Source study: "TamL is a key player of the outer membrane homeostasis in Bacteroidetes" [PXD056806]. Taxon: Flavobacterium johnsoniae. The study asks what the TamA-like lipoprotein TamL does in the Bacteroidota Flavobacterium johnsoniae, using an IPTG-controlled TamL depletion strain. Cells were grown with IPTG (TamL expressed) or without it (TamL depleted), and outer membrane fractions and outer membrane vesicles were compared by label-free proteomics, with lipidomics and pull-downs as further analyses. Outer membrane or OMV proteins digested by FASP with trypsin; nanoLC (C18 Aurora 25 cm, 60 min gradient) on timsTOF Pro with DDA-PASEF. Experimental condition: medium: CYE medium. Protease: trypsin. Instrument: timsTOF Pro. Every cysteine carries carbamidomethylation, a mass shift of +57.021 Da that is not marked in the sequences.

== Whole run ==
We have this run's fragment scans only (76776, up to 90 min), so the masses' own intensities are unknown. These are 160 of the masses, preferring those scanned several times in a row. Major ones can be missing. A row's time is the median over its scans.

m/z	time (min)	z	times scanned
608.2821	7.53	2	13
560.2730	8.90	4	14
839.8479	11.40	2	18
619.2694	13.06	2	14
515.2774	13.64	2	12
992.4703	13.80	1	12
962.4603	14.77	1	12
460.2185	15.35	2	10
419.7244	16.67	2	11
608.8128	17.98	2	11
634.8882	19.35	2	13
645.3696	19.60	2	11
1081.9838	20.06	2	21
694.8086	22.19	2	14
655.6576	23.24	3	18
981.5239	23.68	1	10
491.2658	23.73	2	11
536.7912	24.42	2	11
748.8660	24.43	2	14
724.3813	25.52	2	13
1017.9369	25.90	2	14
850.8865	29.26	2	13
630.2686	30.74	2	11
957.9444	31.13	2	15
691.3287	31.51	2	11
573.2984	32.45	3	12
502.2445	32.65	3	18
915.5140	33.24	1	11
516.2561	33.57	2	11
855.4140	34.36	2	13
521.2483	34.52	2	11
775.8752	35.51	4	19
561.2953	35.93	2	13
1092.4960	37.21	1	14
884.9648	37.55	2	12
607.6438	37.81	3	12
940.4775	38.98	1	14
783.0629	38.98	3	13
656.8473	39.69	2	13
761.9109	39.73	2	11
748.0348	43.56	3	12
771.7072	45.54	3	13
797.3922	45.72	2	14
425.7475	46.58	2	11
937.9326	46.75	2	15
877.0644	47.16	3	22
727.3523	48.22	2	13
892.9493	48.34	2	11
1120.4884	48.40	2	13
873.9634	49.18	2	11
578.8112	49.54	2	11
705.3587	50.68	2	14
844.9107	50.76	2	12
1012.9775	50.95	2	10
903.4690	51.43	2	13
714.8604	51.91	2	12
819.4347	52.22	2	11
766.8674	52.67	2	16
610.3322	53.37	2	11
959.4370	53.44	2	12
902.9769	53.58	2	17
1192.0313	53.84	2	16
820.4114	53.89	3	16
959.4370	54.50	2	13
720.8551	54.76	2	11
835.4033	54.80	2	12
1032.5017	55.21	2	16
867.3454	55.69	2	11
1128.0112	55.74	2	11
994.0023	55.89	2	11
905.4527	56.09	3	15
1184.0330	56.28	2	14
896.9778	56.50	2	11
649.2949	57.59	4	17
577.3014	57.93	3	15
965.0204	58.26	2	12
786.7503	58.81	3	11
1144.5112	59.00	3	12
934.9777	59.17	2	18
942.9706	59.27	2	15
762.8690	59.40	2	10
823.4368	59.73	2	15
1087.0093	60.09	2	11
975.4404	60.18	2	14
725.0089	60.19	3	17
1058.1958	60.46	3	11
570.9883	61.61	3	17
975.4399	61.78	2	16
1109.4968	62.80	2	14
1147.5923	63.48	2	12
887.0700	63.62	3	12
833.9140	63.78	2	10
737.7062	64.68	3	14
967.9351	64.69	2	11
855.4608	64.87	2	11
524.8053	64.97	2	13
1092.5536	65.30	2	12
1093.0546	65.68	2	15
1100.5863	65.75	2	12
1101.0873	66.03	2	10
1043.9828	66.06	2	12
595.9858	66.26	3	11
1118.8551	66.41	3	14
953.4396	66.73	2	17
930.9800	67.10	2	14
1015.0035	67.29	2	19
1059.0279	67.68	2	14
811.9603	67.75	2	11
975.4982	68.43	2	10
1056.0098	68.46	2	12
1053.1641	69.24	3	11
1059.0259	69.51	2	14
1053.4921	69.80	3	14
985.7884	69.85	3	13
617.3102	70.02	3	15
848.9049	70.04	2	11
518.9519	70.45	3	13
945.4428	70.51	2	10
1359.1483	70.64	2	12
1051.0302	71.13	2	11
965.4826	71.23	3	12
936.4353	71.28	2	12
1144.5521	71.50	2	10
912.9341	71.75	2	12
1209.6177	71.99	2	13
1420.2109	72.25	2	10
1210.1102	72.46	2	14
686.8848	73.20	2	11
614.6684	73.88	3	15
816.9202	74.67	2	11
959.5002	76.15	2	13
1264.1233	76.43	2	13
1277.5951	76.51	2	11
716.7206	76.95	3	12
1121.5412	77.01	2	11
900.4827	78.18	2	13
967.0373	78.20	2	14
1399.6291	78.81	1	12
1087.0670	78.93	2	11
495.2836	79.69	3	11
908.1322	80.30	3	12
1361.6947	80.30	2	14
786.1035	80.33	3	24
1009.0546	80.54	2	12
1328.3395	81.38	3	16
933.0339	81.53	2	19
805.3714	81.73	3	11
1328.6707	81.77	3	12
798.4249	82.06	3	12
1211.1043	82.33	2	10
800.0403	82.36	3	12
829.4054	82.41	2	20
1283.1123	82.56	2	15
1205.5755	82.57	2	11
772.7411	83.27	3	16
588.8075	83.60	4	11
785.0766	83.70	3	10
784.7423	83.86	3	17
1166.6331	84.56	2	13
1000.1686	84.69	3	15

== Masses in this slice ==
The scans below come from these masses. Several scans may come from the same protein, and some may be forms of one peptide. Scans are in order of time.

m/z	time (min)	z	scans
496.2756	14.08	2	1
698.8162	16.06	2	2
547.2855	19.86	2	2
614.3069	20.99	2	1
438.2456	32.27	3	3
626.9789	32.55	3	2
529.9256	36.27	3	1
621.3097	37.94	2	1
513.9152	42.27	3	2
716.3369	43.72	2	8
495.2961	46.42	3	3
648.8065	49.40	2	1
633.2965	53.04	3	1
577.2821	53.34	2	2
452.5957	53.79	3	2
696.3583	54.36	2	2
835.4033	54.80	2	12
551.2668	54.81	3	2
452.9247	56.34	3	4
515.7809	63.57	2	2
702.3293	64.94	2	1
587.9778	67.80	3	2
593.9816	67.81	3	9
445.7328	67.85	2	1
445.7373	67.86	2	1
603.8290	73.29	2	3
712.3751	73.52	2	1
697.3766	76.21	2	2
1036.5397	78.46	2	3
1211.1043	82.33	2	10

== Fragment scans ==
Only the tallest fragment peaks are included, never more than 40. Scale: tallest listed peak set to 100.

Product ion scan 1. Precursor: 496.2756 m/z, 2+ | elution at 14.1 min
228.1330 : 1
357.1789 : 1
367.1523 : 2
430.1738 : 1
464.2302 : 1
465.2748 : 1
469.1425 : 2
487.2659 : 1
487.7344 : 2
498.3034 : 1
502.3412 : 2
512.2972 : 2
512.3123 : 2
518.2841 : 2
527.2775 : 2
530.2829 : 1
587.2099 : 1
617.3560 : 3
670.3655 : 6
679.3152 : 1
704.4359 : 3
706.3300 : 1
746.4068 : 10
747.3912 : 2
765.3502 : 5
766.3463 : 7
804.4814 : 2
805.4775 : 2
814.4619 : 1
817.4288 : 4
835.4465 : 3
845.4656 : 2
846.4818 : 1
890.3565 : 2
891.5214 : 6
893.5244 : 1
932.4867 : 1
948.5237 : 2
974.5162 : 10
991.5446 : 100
Identified fragments: {"y8": 835.4465, "b5": 512.2972, "b7": 670.3655, "b8": 817.4288, "precursor-H2O 2+": 487.2659, "precursor": 991.5446}
Call: RLNAGTGFR
P(correct): 70%
Protein: TonB-dependent receptor, plug (Fjoh_0928, A5FLE9), if the peptide is right

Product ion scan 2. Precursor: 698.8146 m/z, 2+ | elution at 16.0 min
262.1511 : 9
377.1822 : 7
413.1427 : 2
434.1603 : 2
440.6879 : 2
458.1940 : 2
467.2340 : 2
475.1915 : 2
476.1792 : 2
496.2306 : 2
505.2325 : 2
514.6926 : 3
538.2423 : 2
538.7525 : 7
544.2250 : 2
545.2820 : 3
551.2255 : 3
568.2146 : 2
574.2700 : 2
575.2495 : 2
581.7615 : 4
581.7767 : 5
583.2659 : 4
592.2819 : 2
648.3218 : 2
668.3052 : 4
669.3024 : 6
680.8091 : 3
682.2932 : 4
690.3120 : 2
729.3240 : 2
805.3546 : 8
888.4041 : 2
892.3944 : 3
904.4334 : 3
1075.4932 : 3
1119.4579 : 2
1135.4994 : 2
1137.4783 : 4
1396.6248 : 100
Identified fragments: {"y2": 262.1511, "y3": 377.1822, "y4": 505.2325, "y5": 668.3052, "y6": 805.3546, "y7": 904.4334, "y9": 1075.4932, "y9 2+": 538.2423, "y10 2+": 581.7615, "b6": 592.2819, "b7": 729.3240, "b8": 892.3944, "b10": 1135.4994, "b5-H2O": 475.1915, "b5-NH3": 476.1792, "b6-H2O": 574.2700, "b6-NH3": 575.2495, "precursor-NH3 2+": 690.3120, "precursor": 1396.6248}
Call: SFSGNVHYQDSR
P(correct): 99%
Protein: TonB-dependent receptor, plug (Fjoh_0928, A5FLE9)

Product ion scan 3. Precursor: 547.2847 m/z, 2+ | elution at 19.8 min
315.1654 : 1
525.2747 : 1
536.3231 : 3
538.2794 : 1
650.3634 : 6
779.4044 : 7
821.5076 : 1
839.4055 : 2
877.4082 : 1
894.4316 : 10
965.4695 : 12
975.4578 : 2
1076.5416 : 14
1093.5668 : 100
Identified fragments: {"y4": 536.3231, "y5": 650.3634, "y6": 779.4044, "y7": 894.4316, "y8": 965.4695, "b3": 315.1654, "y7-NH3": 877.4082, "precursor-H2O 2+": 538.2794, "precursor": 1093.5668}
Call: KADENTIFR
P(correct): 99%
Protein: TonB-dependent receptor, plug (Fjoh_0928, A5FLE9)

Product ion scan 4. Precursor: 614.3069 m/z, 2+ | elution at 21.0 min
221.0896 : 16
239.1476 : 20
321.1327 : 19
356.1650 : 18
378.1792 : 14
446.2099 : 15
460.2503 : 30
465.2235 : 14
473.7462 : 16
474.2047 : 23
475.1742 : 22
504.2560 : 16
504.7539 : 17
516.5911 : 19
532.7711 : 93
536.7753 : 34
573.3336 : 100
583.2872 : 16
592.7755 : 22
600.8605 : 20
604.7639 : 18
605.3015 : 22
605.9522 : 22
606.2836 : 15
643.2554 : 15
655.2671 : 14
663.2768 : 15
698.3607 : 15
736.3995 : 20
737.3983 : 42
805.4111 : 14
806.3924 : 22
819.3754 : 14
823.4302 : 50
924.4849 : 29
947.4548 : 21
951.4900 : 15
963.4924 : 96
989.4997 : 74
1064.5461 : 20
Identified fragments: {"y4": 460.2503, "y5": 573.3336, "y6": 736.3995, "y7": 823.4302, "y8": 924.4849, "y9 2+": 504.2560, "y10": 1064.5461, "y10 2+": 532.7711, "b2": 221.0896, "b6": 655.2671, "y7-H2O": 805.4111, "y7-NH3": 806.3924, "y9-H2O": 989.4997, "b5-H2O": 474.2047, "precursor-H2O 2+": 605.3015, "y9 2+ M+1": 504.7539}
Call: YGT[Dehydrated]TSYIANQK
P(correct): 85%
Protein: TonB-dependent receptor, plug (Fjoh_0928, A5FLE9)

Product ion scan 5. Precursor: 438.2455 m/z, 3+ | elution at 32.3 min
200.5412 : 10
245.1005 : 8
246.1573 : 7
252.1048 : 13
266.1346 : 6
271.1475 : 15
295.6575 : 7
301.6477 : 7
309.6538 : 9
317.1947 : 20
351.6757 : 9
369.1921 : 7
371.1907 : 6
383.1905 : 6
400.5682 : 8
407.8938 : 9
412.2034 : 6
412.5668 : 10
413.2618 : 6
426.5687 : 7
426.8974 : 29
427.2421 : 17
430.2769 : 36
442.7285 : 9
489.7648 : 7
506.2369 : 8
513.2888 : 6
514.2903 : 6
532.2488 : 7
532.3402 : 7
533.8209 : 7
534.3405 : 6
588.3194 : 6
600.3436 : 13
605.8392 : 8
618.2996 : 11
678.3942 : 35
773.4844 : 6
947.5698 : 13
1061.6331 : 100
Identified fragments: {"y2": 246.1573, "y3": 317.1947, "y4": 430.2769, "y6": 678.3942, "y8": 947.5698, "y9": 1061.6331, "b2": 252.1048, "y5-NH3": 514.2903, "b5-NH3": 618.2996, "b5-NH3 2+": 309.6538, "b6-NH3 2+": 383.1905, "b8-H2O 2+": 489.7648}
Call: NHNRLFTIAAR
P(correct): 99%
Protein: TonB-dependent receptor, plug (Fjoh_0928, A5FLE9)

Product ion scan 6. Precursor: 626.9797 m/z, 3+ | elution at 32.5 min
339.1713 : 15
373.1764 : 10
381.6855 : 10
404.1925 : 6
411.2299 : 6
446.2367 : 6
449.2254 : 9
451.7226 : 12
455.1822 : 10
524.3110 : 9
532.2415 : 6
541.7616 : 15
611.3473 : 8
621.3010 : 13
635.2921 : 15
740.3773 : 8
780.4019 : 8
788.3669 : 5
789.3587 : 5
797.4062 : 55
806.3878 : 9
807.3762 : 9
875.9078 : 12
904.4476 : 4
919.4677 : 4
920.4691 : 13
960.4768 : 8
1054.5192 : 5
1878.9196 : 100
Identified fragments: {"y3": 411.2299, "y4": 524.3110, "y5": 611.3473, "y6": 740.3773, "y7": 797.4062, "y8": 960.4768, "y15 2+": 875.9078, "b6 2+": 339.1713, "b7": 806.3878, "b8": 919.4677, "b9 2+": 541.7616, "b7-H2O": 788.3669, "b7-NH3": 789.3587, "b8-NH3 2+": 451.7226, "b14-H2O 2+": 807.3762, "precursor-NH3 3+": 621.3010}
Call: KYRGGDEIYGESIYTK
P(correct): 99%
Protein: TonB-dependent receptor, plug (Fjoh_0928, A5FLE9)

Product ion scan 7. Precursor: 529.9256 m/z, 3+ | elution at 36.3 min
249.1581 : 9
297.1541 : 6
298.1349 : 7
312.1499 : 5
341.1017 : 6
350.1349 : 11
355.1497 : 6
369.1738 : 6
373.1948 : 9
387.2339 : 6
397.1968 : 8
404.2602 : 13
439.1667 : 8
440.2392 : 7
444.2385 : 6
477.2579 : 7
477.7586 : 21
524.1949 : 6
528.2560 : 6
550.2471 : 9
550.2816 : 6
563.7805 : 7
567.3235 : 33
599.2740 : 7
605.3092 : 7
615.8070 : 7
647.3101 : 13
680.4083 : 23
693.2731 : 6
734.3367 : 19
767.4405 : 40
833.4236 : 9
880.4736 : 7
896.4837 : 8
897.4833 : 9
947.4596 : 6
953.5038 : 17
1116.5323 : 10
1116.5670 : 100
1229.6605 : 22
Identified fragments: {"y3": 404.2602, "y4": 567.3235, "y5": 680.4083, "y6": 767.4405, "y7": 896.4837, "y8": 953.5038, "y8 2+": 477.2579, "y9": 1116.5670, "y10": 1229.6605, "y3-NH3": 387.2339, "YGE internal": 350.1349}
Call: GGDEIYGESIYTKR
P(correct): 99%
Protein: TonB-dependent receptor, plug (Fjoh_0928, A5FLE9)

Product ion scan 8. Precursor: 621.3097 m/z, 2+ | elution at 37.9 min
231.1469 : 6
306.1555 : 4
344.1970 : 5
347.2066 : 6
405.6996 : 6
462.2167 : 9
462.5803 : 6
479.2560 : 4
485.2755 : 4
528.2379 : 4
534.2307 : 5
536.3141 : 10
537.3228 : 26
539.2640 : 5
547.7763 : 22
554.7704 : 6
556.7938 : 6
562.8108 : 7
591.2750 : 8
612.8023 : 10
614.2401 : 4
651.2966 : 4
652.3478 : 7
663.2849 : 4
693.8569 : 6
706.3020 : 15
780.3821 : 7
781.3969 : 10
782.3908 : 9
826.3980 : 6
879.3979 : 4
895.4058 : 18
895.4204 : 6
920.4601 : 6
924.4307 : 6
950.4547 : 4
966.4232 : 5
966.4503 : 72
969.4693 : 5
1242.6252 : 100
Identified fragments: {"y4": 536.3141, "y6": 780.3821, "y7": 895.4204, "y8": 966.4503, "y9 2+": 547.7763, "b3": 347.2066, "b5": 591.2750, "b6": 706.3020, "y9-NH3 2+": 539.2640, "precursor-NH3 2+": 612.8023}
Call: FKADEN[Deamidated]TIFR
P(correct): 99%
Protein: TonB-dependent receptor, plug (Fjoh_0928, A5FLE9)

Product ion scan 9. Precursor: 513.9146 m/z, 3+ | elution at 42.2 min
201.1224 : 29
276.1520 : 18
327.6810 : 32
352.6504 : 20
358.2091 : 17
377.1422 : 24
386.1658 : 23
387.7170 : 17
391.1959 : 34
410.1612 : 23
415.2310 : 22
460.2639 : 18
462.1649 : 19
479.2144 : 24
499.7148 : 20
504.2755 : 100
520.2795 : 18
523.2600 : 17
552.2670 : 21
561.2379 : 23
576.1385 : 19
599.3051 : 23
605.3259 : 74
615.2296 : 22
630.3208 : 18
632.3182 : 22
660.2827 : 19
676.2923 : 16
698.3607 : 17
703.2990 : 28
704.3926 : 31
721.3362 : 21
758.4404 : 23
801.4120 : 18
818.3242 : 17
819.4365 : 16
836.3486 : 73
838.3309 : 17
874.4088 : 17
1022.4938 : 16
Identified fragments: {"y3": 391.1959, "y4": 504.2755, "y5": 605.3259, "y6": 704.3926, "y7": 819.4365, "b7": 836.3486, "y7-H2O": 801.4120, "b6-H2O": 703.2990, "b6-NH3 2+": 352.6504, "b7-H2O": 818.3242, "b7-NH3 2+": 410.1612, "VT internal": 201.1224}
Call: DKDNFTDVTLSER
P(correct): 90%
Protein: TonB-dependent receptor, plug (Fjoh_0928, A5FLE9)

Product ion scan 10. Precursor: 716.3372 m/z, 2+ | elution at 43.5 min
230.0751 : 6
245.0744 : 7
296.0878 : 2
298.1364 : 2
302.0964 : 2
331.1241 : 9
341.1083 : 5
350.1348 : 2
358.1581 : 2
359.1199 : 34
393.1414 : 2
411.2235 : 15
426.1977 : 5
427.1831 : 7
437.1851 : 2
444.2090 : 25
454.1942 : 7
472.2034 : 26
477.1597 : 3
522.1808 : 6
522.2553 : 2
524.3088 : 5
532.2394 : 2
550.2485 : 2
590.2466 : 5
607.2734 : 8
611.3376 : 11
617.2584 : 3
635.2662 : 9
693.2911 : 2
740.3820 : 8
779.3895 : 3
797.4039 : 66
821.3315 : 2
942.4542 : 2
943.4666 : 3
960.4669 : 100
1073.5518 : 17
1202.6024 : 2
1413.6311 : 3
Relative to scan 7, this peptide measures about 156.10 Da lighter. Moved by the same mass: scan 7's y4 to 411.2235 (y3 here), y5 to 524.3088 (y4 here), y6 to 611.3376 (y5 here), y7 to 740.3820 (y6 here), y8 to 797.4039 (y7 here).
Identified fragments: {"y3": 411.2235, "y4": 524.3088, "y5": 611.3376, "y6": 740.3820, "y7": 797.4039, "y8": 960.4669, "y9": 1073.5518, "y10": 1202.6024, "b3": 230.0751, "b4": 359.1199, "b5": 472.2034, "b6": 635.2662, "b8": 821.3315, "y7-H2O": 779.3895, "y8-H2O": 942.4542, "b4-H2O": 341.1083, "b5-H2O": 454.1942, "b6-H2O": 617.2584, "a4": 331.1241, "a5": 444.2090, "a6": 607.2734, "DE internal": 245.0744, "GDE internal": 302.0964, "YGE internal": 350.1348, "DEI internal": 358.1581}
Call: GGDEIYGESIYTK
P(correct): 99%
Protein: TonB-dependent receptor, plug (Fjoh_0928, A5FLE9)

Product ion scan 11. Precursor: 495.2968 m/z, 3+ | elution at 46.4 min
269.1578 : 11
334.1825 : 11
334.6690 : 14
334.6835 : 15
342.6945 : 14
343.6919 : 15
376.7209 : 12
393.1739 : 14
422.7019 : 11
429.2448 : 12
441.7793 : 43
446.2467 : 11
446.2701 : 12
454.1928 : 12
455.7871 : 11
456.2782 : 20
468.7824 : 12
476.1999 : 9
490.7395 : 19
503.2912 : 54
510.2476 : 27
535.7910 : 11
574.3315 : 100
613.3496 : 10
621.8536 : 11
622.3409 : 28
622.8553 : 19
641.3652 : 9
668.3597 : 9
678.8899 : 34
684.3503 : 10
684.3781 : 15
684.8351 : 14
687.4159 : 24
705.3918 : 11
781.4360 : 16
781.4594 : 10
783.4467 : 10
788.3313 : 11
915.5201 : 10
Identified fragments: {"y4": 446.2701, "y5": 503.2912, "y6": 574.3315, "y7": 687.4159, "y9": 915.5201, "y12 2+": 621.8536, "b6": 684.3781, "b6 2+": 342.6945, "y4-NH3": 429.2448, "b6-NH3 2+": 334.1825}
Call: KIGRNDLLAGIASR
P(correct): 99%
Protein: TonB-dependent receptor, plug (Fjoh_0928, A5FLE9)

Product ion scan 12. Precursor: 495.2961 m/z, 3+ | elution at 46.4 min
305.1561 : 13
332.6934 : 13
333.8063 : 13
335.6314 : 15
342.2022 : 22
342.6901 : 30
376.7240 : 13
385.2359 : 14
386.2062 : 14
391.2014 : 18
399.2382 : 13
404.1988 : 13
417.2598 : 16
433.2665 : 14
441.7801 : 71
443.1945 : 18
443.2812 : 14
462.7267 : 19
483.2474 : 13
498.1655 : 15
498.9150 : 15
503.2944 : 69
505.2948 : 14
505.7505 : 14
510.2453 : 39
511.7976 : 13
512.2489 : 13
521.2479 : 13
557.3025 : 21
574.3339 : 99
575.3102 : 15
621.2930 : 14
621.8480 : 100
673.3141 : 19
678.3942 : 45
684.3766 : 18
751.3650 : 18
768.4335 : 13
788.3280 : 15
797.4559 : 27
Same precursor as scan 11 and at about the same time. Shared peaks include that scan's b6, b6 2+, y5, y6 and y12 2+.
Identified fragments: {"y5": 503.2944, "y6": 574.3339, "y12 2+": 621.8480, "y13 2+": 678.3942, "b6": 684.3766, "b6 2+": 342.6901, "b7": 797.4559, "b7 2+": 399.2382, "y6-NH3": 557.3025, "DLL internal": 342.2022}
Call: KIGRNDLLAGIASR
P(correct): 90%
Protein: TonB-dependent receptor, plug (Fjoh_0928, A5FLE9)

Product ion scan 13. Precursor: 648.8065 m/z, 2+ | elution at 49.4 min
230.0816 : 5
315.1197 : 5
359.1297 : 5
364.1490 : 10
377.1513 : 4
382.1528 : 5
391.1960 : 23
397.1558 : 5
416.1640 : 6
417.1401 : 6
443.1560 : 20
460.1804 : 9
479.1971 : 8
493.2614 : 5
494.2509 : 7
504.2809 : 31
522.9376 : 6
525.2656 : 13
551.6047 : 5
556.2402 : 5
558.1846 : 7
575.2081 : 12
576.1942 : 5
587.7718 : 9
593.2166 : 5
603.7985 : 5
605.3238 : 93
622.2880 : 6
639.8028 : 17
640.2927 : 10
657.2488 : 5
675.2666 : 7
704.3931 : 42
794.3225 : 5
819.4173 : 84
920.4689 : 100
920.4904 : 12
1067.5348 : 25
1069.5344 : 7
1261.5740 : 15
Against scan 9, this peptide measures about 243.12 Da lighter. Shared peaks include scan 9's y3, y4, y5, y6 and y7. Shifted by that mass: scan 9's b7 to 593.2166 (b5 here).
Identified fragments: {"y3": 391.1960, "y4": 504.2809, "y5": 605.3238, "y6": 704.3931, "y7": 819.4173, "y8": 920.4689, "y9": 1067.5348, "b2": 230.0816, "b3": 377.1513, "b5": 593.2166, "y9-H2O 2+": 525.2656, "b3-H2O": 359.1297, "b4-H2O": 460.1804, "b5-H2O": 575.2081, "b5-NH3": 576.1942, "b6-NH3": 675.2666, "precursor-H2O 2+": 639.8028, "precursor-NH3 2+": 640.2927, "FTD internal": 364.1490}
Call: DNFTDVTLSER
P(correct): 99%
Protein: TonB-dependent receptor, plug (Fjoh_0928, A5FLE9)

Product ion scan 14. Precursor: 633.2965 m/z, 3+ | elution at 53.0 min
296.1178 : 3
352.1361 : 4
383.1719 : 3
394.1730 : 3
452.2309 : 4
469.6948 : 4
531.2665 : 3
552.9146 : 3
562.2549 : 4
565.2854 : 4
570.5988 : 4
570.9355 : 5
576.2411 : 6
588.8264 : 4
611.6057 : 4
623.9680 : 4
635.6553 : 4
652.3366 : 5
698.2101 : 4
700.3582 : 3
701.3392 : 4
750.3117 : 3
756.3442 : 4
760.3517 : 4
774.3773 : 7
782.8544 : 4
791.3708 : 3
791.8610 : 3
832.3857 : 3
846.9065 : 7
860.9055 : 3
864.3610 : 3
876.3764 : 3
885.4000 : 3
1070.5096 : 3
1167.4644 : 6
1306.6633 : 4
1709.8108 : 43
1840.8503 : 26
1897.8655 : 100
Identified fragments: {"y7 2+": 452.2309, "y13": 1709.8108, "y14": 1840.8503, "b3": 352.1361, "b7 2+": 469.6948, "b10": 1167.4644, "b14 2+": 876.3764, "y9-NH3 2+": 565.2854, "y11-H2O 2+": 700.3582, "y13-NH3 2+": 846.9065, "precursor": 1897.8655}
Call: GMYEDRWGGDIRWEK
P(correct): 98%
Protein: TonB-dependent receptor, plug (Fjoh_0928, A5FLE9)

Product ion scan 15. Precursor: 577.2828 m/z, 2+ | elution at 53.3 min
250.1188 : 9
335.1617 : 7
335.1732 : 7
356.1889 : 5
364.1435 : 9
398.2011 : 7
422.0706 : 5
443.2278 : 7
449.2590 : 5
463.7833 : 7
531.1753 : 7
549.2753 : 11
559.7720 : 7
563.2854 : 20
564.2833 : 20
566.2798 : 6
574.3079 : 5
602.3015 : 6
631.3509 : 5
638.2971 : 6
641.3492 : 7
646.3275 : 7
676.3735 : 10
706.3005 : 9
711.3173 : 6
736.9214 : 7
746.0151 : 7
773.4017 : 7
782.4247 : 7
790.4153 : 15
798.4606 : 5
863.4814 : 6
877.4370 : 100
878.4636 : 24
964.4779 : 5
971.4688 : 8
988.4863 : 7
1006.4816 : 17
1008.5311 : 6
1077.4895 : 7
Identified fragments: {"y3": 335.1732, "y5": 563.2854, "y6": 676.3735, "y7": 790.4153, "y8": 877.4370, "y9": 1006.4816, "b3": 364.1435, "b6": 706.3005, "y9-H2O": 988.4863}
Call: FESNLDLGMK
P(correct): 99%
Protein: TonB-dependent receptor, plug (Fjoh_0928, A5FLE9)

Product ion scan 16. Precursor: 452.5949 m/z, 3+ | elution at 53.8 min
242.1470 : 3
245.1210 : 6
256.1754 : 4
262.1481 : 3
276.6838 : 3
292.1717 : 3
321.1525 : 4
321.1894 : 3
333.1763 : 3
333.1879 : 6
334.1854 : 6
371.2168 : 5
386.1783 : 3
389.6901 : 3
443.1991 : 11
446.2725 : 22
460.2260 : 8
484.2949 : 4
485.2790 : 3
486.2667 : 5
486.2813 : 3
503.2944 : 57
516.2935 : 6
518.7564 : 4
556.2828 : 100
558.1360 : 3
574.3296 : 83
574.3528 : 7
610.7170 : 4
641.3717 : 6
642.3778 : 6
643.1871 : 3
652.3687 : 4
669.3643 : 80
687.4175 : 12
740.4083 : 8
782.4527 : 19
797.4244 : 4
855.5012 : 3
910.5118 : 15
Compared with scan 12, the neutral mass is about 128.10 Da lighter. Shared peaks include scan 12's y5 and y6. Moved by the same mass: that scan's b6 to 556.2828 (b5 here), b7 to 669.3643 (b6 here).
Identified fragments: {"y2": 262.1481, "y3": 333.1879, "y4": 446.2725, "y5": 503.2944, "y6": 574.3296, "y7": 687.4175, "b5": 556.2828, "b6": 669.3643, "b7": 782.4527, "b9": 910.5118, "y2-NH3": 245.1210, "y5-H2O": 485.2790, "y5-NH3": 486.2667, "a6": 641.3717, "RND internal": 386.1783, "GRND internal": 443.1991}
Call: IGRNDLLAGIASR
P(correct): 99%
Protein: TonB-dependent receptor, plug (Fjoh_0928, A5FLE9)

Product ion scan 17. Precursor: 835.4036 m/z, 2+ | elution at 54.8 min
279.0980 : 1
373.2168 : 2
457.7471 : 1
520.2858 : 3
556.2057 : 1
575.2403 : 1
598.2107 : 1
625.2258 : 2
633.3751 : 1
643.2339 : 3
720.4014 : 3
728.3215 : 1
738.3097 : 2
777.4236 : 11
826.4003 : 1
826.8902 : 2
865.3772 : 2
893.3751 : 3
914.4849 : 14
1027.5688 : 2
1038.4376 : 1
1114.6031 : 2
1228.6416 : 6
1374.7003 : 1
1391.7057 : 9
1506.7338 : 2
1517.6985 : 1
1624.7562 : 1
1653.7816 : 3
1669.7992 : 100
Identified fragments: {"y3": 373.2168, "y4": 520.2858, "y5": 633.3751, "y6": 720.4014, "y7": 777.4236, "y8": 914.4849, "y8 2+": 457.7471, "y9": 1027.5688, "y10": 1114.6031, "y11": 1228.6416, "y12": 1391.7057, "y13": 1506.7338, "b2": 279.0980, "b4": 556.2057, "b5": 643.2339, "b7": 893.3751, "y12-NH3": 1374.7003, "b5-H2O": 625.2258, "b6-H2O": 738.3097, "precursor-H2O 2+": 826.4003, "precursor-NH3 2+": 826.8902, "precursor": 1669.7992}
Call: YDYNSIHGSIFTPR
P(correct): 99%
Protein: TonB-dependent receptor, plug (Fjoh_0928, A5FLE9)

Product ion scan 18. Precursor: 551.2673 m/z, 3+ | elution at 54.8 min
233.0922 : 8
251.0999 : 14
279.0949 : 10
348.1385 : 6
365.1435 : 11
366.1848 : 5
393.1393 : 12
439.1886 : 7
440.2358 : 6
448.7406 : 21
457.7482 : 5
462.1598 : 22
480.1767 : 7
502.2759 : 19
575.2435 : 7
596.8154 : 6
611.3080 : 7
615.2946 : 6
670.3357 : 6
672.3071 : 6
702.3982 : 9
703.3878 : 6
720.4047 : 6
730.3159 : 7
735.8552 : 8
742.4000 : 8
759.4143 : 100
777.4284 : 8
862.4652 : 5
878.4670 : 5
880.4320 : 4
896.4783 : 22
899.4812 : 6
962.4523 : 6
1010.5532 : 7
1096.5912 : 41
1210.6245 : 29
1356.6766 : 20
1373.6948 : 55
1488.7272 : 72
Identified fragments: none
Call: no peptide assigned

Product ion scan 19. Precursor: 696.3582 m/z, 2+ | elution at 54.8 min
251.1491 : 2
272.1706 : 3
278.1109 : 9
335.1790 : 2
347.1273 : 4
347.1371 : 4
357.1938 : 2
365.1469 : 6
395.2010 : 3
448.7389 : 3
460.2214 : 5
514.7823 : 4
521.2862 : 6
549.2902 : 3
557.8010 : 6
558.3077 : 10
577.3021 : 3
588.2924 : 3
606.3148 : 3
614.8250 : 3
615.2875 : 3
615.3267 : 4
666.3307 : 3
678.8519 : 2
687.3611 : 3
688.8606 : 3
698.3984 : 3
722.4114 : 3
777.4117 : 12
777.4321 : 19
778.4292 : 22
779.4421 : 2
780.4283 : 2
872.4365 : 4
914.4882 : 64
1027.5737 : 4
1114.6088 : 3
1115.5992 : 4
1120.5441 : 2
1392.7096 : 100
Relative to scan 17, the neutral mass is about 278.09 Da lighter. Recurring here: scan 17's y7, y8, y9 and y10. Moved by the same mass: scan 17's b4 to 278.1109 (b2 here), b5 to 365.1469 (b3 here), b7 to 615.2875 (b5 here).
Identified fragments: {"y2": 272.1706, "y7": 777.4321, "y8": 914.4882, "y9": 1027.5737, "y10": 1114.6088, "y10 2+": 557.8010, "y11 2+": 614.8250, "b2": 278.1109, "b3": 365.1469, "b5": 615.2875, "b8": 872.4365, "b10": 1120.5441, "y8-H2O 2+": 448.7389, "y10-NH3 2+": 549.2902, "y11-NH3 2+": 606.3148, "b3-H2O": 347.1371, "b4-H2O": 460.2214, "precursor-H2O 2+": 687.3611, "IH internal": 251.1491, "y11 2+ M+1": 615.3267}
Call: YNSIHGSIFTPR
P(correct): 99%
Protein: TonB-dependent receptor, plug (Fjoh_0928, A5FLE9)

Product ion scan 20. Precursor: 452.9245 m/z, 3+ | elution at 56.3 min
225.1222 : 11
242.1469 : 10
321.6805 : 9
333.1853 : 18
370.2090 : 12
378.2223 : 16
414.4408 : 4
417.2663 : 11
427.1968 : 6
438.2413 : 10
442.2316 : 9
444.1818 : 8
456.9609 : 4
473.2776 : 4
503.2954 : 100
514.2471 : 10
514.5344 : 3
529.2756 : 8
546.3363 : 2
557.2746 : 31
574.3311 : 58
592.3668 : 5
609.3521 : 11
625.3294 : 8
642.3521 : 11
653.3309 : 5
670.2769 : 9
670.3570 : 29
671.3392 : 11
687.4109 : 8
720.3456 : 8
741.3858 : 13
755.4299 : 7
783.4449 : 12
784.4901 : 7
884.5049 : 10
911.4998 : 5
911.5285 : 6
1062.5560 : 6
Against scan 16, the neutral mass is about 0.99 Da heavier. The peaks in common include scan 16's y3, y5, y6 and y7. Moved by the same mass: that scan's b5 to 557.2746, b6 to 670.3570, b7 to 783.4449, b9 to 911.4998.
Identified fragments: {"y3": 333.1853, "y5": 503.2954, "y6": 574.3311, "y7": 687.4109, "b5": 557.2746, "b6": 670.3570, "b7": 783.4449, "b9": 911.4998, "b6-NH3": 653.3309, "a5": 529.2756}
Call: IGRN[Deamidated]DLLAGIASR
P(correct): 95%
Protein: TonB-dependent receptor, plug (Fjoh_0928, A5FLE9)

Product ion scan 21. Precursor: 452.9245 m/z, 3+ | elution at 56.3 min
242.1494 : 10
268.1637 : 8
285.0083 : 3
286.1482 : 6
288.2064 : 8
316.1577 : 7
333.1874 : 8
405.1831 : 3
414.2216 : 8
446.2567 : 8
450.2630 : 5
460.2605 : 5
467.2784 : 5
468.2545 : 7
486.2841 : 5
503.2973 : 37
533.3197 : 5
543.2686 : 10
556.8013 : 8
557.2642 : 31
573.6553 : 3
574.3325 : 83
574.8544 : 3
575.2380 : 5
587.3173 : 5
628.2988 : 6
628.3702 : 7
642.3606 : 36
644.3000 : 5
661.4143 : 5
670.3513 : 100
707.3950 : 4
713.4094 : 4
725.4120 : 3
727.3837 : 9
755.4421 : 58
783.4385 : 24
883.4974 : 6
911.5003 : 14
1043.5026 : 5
The same precursor as scan 20 and at about the same time. Shared peaks include that scan's b5, b6, b7, b9, y3, y5 and y6.
Identified fragments: {"y3": 333.1874, "y5": 503.2973, "y6": 574.3325, "b5": 557.2642, "b6": 670.3513, "b7": 783.4385, "b9": 911.5003, "y3-NH3": 316.1577, "a6": 642.3606, "a7": 755.4421, "a9": 883.4974, "LAG internal": 242.1494}
Call: IGRN[Deamidated]DLLAGIASR
P(correct): 95%
Protein: TonB-dependent receptor, plug (Fjoh_0928, A5FLE9)

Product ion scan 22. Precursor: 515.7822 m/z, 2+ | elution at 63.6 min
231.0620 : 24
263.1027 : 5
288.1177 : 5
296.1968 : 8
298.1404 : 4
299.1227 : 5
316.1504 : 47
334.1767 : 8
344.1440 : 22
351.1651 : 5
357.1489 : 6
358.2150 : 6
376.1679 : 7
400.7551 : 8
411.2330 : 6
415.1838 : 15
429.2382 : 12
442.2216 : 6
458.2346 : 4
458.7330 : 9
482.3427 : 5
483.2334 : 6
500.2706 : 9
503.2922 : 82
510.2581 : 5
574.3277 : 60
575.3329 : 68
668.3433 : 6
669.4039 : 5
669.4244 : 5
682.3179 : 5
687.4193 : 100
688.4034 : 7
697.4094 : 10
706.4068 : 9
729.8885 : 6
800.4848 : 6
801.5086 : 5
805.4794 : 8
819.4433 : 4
Against scan 20, the neutral mass is about 326.20 Da lighter. Shared peaks include scan 20's y5, y6 and y7.
Identified fragments: {"y5": 503.2922, "y6": 574.3277, "y7": 687.4193, "y8": 800.4848, "y8 2+": 400.7551, "b2": 231.0620, "b3": 344.1440, "y4-NH3": 429.2382, "y7-H2O": 669.4039, "b5-H2O": 510.2581, "a3": 316.1504}
Call: N[Deamidated]DLLAGIASR
P(correct): 60%
Protein: TonB-dependent receptor, plug (Fjoh_0928, A5FLE9), if the peptide is right

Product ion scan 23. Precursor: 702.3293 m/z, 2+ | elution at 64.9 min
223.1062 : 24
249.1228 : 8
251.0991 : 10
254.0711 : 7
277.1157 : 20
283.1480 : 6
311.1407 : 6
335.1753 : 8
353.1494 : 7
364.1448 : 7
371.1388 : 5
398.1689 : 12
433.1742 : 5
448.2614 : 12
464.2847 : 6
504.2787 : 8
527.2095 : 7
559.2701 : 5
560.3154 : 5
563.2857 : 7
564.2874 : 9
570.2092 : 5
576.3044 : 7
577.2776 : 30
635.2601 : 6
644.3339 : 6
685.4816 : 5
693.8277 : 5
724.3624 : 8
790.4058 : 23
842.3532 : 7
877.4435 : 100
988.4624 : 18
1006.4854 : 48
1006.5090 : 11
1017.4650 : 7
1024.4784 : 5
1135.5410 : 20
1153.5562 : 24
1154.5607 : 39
Relative to scan 15, this peptide measures about 250.09 Da heavier. Shared peaks include that scan's y3, y5, y7, y8 and y9.
Identified fragments: {"y3": 335.1753, "y4": 448.2614, "y5": 563.2857, "y7": 790.4058, "y8": 877.4435, "y9": 1006.4854, "y10": 1153.5562, "y10 2+": 577.2776, "b2": 251.0991, "b3": 398.1689, "b4": 527.2095, "y9-H2O": 988.4624, "y10-H2O": 1135.5410, "a2": 223.1062, "precursor-NH3 2+": 693.8277, "FE-CO internal": 249.1228, "FE internal": 277.1157, "YF internal": 311.1407}
Call: SYFESNLDLGMK
P(correct): 99%
Protein: TonB-dependent receptor, plug (Fjoh_0928, A5FLE9)

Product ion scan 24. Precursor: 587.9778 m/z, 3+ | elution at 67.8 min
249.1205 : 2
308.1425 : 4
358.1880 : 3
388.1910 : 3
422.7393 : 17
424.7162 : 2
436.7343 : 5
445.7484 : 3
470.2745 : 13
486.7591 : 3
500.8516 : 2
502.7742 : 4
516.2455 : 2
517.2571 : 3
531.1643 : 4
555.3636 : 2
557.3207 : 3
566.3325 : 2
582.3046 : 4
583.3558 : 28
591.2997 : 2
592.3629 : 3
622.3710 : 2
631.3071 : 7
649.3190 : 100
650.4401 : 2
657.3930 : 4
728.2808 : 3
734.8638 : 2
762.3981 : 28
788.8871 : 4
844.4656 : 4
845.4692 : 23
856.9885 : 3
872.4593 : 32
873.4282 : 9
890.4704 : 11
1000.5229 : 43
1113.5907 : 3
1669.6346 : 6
Identified fragments: {"y5": 649.3190, "y6": 762.3981, "y7": 890.4704, "b4": 470.2745, "b5": 583.3558, "b8": 872.4593, "b8 2+": 436.7343, "b9": 1000.5229, "b10": 1113.5907, "y5-H2O": 631.3071, "y7-NH3": 873.4282, "b5-NH3": 566.3325, "b6-H2O": 622.3710, "a5": 555.3636, "a8": 844.4656, "precursor-NH3 3+": 582.3046}
Call: RAELIGS[Dehydrated]YQLPFEEK
P(correct): 35%
Protein: TonB-dependent receptor, plug (Fjoh_0928, A5FLE9), if the peptide is right

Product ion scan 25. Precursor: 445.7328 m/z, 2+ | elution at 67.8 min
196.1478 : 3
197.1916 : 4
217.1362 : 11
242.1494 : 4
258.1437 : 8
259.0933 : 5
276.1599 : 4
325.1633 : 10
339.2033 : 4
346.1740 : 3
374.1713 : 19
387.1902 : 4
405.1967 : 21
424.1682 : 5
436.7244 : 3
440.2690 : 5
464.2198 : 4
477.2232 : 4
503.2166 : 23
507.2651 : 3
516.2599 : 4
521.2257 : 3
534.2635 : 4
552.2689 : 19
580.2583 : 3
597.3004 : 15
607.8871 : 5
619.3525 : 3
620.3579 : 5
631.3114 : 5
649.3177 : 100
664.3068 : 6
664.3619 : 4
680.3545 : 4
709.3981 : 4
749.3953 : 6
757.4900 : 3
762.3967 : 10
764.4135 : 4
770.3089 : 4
Identified fragments: {"y2": 276.1599, "y3": 405.1967, "y4": 552.2689, "y5": 649.3177, "y5 2+": 325.1633, "y6": 762.3967, "b2": 242.1494, "b3": 339.2033, "y2-H2O": 258.1437, "y3-H2O": 387.1902, "y4-H2O": 534.2635, "y5-H2O": 631.3114, "b5-H2O": 597.3004, "precursor-H2O 2+": 436.7244, "EE internal": 259.0933, "PFE internal": 374.1713, "PFEE internal": 503.2166}
Call: QLPFEEK
P(correct): 99%
Protein: TonB-dependent receptor, plug (Fjoh_0928, A5FLE9)

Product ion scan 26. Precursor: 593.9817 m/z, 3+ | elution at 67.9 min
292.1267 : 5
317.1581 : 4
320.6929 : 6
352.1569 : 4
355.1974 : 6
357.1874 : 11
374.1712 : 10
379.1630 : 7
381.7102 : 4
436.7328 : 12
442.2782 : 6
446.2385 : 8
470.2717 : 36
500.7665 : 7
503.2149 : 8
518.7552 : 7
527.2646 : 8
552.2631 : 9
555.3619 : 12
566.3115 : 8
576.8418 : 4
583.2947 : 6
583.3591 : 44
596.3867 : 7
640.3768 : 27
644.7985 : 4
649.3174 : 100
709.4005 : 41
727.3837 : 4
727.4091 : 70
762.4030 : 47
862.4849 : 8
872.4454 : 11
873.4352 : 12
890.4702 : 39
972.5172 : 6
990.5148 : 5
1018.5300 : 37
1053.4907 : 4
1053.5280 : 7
Relative to scan 25, the neutral mass is about 889.47 Da heavier. Shared peaks include that scan's y4, y5 and y6.
Identified fragments: {"y4": 552.2631, "y5": 649.3174, "y6": 762.4030, "y6 2+": 381.7102, "y8": 1053.5280, "y8 2+": 527.2646, "b3": 357.1874, "b4": 470.2717, "b5": 583.3591, "b6": 640.3768, "b6 2+": 320.6929, "b7": 727.4091, "b8": 890.4702, "b9": 1018.5300, "b10 2+": 566.3115, "y8-NH3 2+": 518.7552, "b7-H2O": 709.4005, "b8-NH3": 873.4352, "b8-H2O 2+": 436.7328, "b9-H2O 2+": 500.7665, "a4": 442.2782, "a5": 555.3619, "YQ internal": 292.1267, "PFE internal": 374.1712, "SYQ internal": 379.1630, "PFEE internal": 503.2149}
Call: RAELIGSYQLPFEEK
P(correct): 99%
Protein: TonB-dependent receptor, plug (Fjoh_0928, A5FLE9)

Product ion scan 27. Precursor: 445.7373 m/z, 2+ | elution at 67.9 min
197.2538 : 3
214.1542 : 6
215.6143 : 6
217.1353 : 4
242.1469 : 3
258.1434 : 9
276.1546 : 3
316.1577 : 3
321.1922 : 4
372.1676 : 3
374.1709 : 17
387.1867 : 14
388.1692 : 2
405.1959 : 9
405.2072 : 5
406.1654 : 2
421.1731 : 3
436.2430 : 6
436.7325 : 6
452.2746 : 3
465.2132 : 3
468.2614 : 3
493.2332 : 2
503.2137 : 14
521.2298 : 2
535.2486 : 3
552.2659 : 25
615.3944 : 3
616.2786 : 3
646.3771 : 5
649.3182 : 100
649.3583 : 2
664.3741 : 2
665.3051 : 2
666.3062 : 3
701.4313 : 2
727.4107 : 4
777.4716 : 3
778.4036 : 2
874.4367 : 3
The same precursor as scan 25 and at about the same time. Shared peaks include that scan's b2, y2, y3, y4 and y5.
Identified fragments: {"y2": 276.1546, "y3": 405.1959, "y4": 552.2659, "y5": 649.3182, "b2": 242.1469, "y2-H2O": 258.1434, "y3-H2O": 387.1867, "y3-NH3": 388.1692, "y5-H2O 2+": 316.1577, "b3-H2O": 321.1922, "b4-H2O": 468.2614, "a2": 214.1542, "precursor-H2O 2+": 436.7325, "PFE internal": 374.1709, "PFEE internal": 503.2137}
Call: QLPFEEK
P(correct): 95%
Protein: TonB-dependent receptor, plug (Fjoh_0928, A5FLE9)

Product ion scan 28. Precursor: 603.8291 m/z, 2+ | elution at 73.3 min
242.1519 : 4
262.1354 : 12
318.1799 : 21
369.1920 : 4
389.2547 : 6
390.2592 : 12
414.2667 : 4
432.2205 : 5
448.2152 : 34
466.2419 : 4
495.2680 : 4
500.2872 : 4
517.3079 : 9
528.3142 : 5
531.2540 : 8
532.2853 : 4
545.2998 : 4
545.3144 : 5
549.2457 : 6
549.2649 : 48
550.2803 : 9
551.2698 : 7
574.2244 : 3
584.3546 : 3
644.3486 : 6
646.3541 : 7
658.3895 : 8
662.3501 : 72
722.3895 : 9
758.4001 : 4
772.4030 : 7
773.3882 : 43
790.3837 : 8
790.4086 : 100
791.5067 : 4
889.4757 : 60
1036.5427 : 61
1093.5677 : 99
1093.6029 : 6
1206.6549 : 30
Identified fragments: {"y2": 262.1354, "y3": 448.2152, "y4": 549.2649, "y5": 662.3501, "y6": 790.4086, "y7": 889.4757, "y8": 1036.5427, "y9": 1093.5677, "b3": 318.1799, "b5": 545.3144, "b6": 658.3895, "y4-H2O": 531.2540, "y6-H2O": 772.4030, "y6-NH3": 773.3882, "a5": 517.3079, "precursor": 1206.6549, "GFVQ internal": 432.2205}
Call: IGFVQLTWDK
P(correct): 99%
Protein: TonB-dependent receptor, plug (Fjoh_0928, A5FLE9)

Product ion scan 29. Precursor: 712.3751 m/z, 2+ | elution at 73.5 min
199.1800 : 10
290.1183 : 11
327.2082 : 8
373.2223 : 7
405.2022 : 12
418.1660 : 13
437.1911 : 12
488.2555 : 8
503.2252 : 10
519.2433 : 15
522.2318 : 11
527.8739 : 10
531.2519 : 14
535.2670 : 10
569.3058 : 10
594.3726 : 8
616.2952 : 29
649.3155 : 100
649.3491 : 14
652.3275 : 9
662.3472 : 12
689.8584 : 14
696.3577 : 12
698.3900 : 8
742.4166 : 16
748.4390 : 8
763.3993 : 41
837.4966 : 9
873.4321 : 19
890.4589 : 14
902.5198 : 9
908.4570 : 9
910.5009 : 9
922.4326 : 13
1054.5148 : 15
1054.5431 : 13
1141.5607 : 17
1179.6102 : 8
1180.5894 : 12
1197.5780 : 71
Identified fragments: {"y3": 405.2022, "y5": 649.3155, "y7": 890.4589, "y10": 1197.5780, "b6": 662.3472, "y7-NH3": 873.4321, "a2": 199.1800}
Call: LIGSYQLPFEEK
P(correct): 85%
Protein: TonB-dependent receptor, plug (Fjoh_0928, A5FLE9)

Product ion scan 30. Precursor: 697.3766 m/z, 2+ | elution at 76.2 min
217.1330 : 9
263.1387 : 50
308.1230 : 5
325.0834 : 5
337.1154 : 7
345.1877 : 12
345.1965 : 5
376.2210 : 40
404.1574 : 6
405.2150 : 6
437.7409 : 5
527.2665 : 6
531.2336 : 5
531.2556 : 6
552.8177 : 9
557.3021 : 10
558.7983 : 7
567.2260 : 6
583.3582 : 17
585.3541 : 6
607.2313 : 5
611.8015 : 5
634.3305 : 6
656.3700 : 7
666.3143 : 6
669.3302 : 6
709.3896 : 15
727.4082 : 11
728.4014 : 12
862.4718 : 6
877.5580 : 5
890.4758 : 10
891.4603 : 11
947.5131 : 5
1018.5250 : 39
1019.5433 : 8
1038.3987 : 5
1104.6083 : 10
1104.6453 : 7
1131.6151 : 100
Against scan 26, the neutral mass is about 386.18 Da lighter. Shared peaks include scan 26's b5, b7, b8 and b9. Moved by the same mass: that scan's y5 to 263.1387 (y2 here), y6 to 376.2210 (y3 here).
Identified fragments: {"y2": 263.1387, "y3": 376.2210, "b5": 583.3582, "b7": 727.4082, "b8": 890.4758, "b9": 1018.5250, "b10": 1131.6151, "y9-H2O": 1019.5433, "b7-H2O": 709.3896, "b10-H2O 2+": 557.3021, "a8": 862.4718, "GSY internal": 308.1230, "YQL internal": 405.2150}
Call: RAELIGSYQLPF
P(correct): 85%
Protein: TonB-dependent receptor, plug (Fjoh_0928, A5FLE9)

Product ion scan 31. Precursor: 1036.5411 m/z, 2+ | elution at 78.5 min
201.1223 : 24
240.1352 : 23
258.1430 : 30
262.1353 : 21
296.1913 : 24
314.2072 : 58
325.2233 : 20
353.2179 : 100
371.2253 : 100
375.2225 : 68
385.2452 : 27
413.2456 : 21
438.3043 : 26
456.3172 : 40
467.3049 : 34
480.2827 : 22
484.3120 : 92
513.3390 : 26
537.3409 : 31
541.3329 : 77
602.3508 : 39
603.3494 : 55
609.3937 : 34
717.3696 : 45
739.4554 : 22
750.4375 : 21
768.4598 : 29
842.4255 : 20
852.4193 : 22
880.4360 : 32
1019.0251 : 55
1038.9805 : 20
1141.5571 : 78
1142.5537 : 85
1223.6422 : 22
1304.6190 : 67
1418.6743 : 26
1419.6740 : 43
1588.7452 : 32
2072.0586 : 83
Identified fragments: {"y2": 262.1353, "y3": 375.2225, "y5": 602.3508, "y6": 717.3696, "y7": 880.4360, "y9": 1141.5571, "y10": 1304.6190, "y11": 1418.6743, "y13": 1588.7452, "b3": 258.1430, "b4": 371.2253, "b5": 484.3120, "b6": 541.3329, "b8": 768.4598, "y14-H2O 2+": 842.4255, "b3-H2O": 240.1352, "b4-H2O": 353.2179, "b8-H2O": 750.4375, "a5": 456.3172, "a6": 513.3390, "precursor": 2072.0586, "SL internal": 201.1223, "SLI internal": 314.2072, "y9 M+1": 1142.5537, "y11 M+1": 1419.6740}
Call: AVSLIGINYFNYDQVIDK
P(correct): 99%
Protein: TonB-dependent receptor, plug (Fjoh_0928, A5FLE9)

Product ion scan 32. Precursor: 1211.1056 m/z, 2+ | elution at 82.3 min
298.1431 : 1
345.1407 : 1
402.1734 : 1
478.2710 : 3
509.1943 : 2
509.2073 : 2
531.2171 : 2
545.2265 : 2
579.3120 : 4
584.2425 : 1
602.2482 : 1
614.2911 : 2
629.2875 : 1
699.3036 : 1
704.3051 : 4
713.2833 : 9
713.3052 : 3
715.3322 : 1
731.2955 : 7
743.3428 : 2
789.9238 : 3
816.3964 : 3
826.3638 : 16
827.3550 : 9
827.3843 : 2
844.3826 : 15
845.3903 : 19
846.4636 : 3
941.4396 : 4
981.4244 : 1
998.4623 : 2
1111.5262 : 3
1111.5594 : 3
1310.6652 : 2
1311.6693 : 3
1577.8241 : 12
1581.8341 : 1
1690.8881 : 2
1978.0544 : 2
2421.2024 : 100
Identified fragments: {"y4": 478.2710, "y5": 579.3120, "y11": 1310.6652, "y14": 1577.8241, "y15": 1690.8881, "y17": 1978.0544, "b5": 545.2265, "b6": 731.2955, "b7": 844.3826, "b8": 941.4396, "b9": 998.4623, "b10": 1111.5262, "b6-H2O": 713.2833, "b7-H2O": 826.3638, "b7-NH3": 827.3550, "b9-NH3": 981.4244, "precursor": 2421.2024, "ENT internal": 345.1407, "ENTW internal": 531.2171, "y11 M+1": 1311.6693}
Call: EAENTWLPGIFVQDEITFSPK
P(correct): 90%
Protein: TonB-dependent receptor, plug (Fjoh_0928, A5FLE9)

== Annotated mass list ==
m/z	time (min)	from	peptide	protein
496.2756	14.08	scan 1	RLNAGTGFR (uncertain)	TonB-dependent receptor, plug (A5FLE9), if the peptide is right
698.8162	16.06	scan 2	SFSGNVHYQDSR	TonB-dependent receptor, plug (A5FLE9)
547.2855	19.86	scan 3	KADENTIFR	TonB-dependent receptor, plug (A5FLE9)
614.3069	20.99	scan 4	YGT[Dehydrated]TSYIANQK	TonB-dependent receptor, plug (A5FLE9)
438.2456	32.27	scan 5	NHNRLFTIAAR	TonB-dependent receptor, plug (A5FLE9)
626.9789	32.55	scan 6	KYRGGDEIYGESIYTK	TonB-dependent receptor, plug (A5FLE9)
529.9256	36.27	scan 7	GGDEIYGESIYTKR	TonB-dependent receptor, plug (A5FLE9)
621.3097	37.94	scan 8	FKADEN[Deamidated]TIFR	TonB-dependent receptor, plug (A5FLE9)
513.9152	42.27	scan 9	DKDNFTDVTLSER	TonB-dependent receptor, plug (A5FLE9)
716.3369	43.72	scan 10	GGDEIYGESIYTK	TonB-dependent receptor, plug (A5FLE9)
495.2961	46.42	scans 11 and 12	KIGRNDLLAGIASR	TonB-dependent receptor, plug (A5FLE9)
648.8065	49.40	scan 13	DNFTDVTLSER	TonB-dependent receptor, plug (A5FLE9)
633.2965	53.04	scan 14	GMYEDRWGGDIRWEK	TonB-dependent receptor, plug (A5FLE9)
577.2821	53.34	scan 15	FESNLDLGMK	TonB-dependent receptor, plug (A5FLE9)
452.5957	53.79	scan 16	IGRNDLLAGIASR	TonB-dependent receptor, plug (A5FLE9)
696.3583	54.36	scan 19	YNSIHGSIFTPR	TonB-dependent receptor, plug (A5FLE9)
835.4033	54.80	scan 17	YDYNSIHGSIFTPR	TonB-dependent receptor, plug (A5FLE9)
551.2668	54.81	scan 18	unassigned	-
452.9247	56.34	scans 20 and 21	IGRN[Deamidated]DLLAGIASR	TonB-dependent receptor, plug (A5FLE9)
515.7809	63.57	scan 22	N[Deamidated]DLLAGIASR (uncertain)	TonB-dependent receptor, plug (A5FLE9), if the peptide is right
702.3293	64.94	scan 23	SYFESNLDLGMK	TonB-dependent receptor, plug (A5FLE9)
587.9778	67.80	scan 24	RAELIGS[Dehydrated]YQLPFEEK (only a guess)	TonB-dependent receptor, plug (A5FLE9), if the peptide is right
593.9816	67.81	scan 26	RAELIGSYQLPFEEK	TonB-dependent receptor, plug (A5FLE9)
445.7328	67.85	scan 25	QLPFEEK	TonB-dependent receptor, plug (A5FLE9)
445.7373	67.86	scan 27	QLPFEEK	TonB-dependent receptor, plug (A5FLE9)
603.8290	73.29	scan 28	IGFVQLTWDK	TonB-dependent receptor, plug (A5FLE9)
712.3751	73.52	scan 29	LIGSYQLPFEEK	TonB-dependent receptor, plug (A5FLE9)
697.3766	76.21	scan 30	RAELIGSYQLPF	TonB-dependent receptor, plug (A5FLE9)
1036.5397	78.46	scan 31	AVSLIGINYFNYDQVIDK	TonB-dependent receptor, plug (A5FLE9)
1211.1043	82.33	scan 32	EAENTWLPGIFVQDEITFSPK	TonB-dependent receptor, plug (A5FLE9)

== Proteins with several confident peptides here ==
- Scans 2, 3, 4, 5, 6, 7, 8, 9, 10, 11, 12, 13, 14, 15, 16, 17, 19, 20, 21, 23, 25, 26, 27, 28, 29, 30, 31 and 32: 24 peptides of TonB-dependent receptor, plug (Fjoh_0928, A5FLE9). These scans cover residues 243-254, 261-291, 303-359, 363-409, 422-442, 451-464 and 469-478 of its 750 residues. Scans 1, 22 and 24 may belong here too.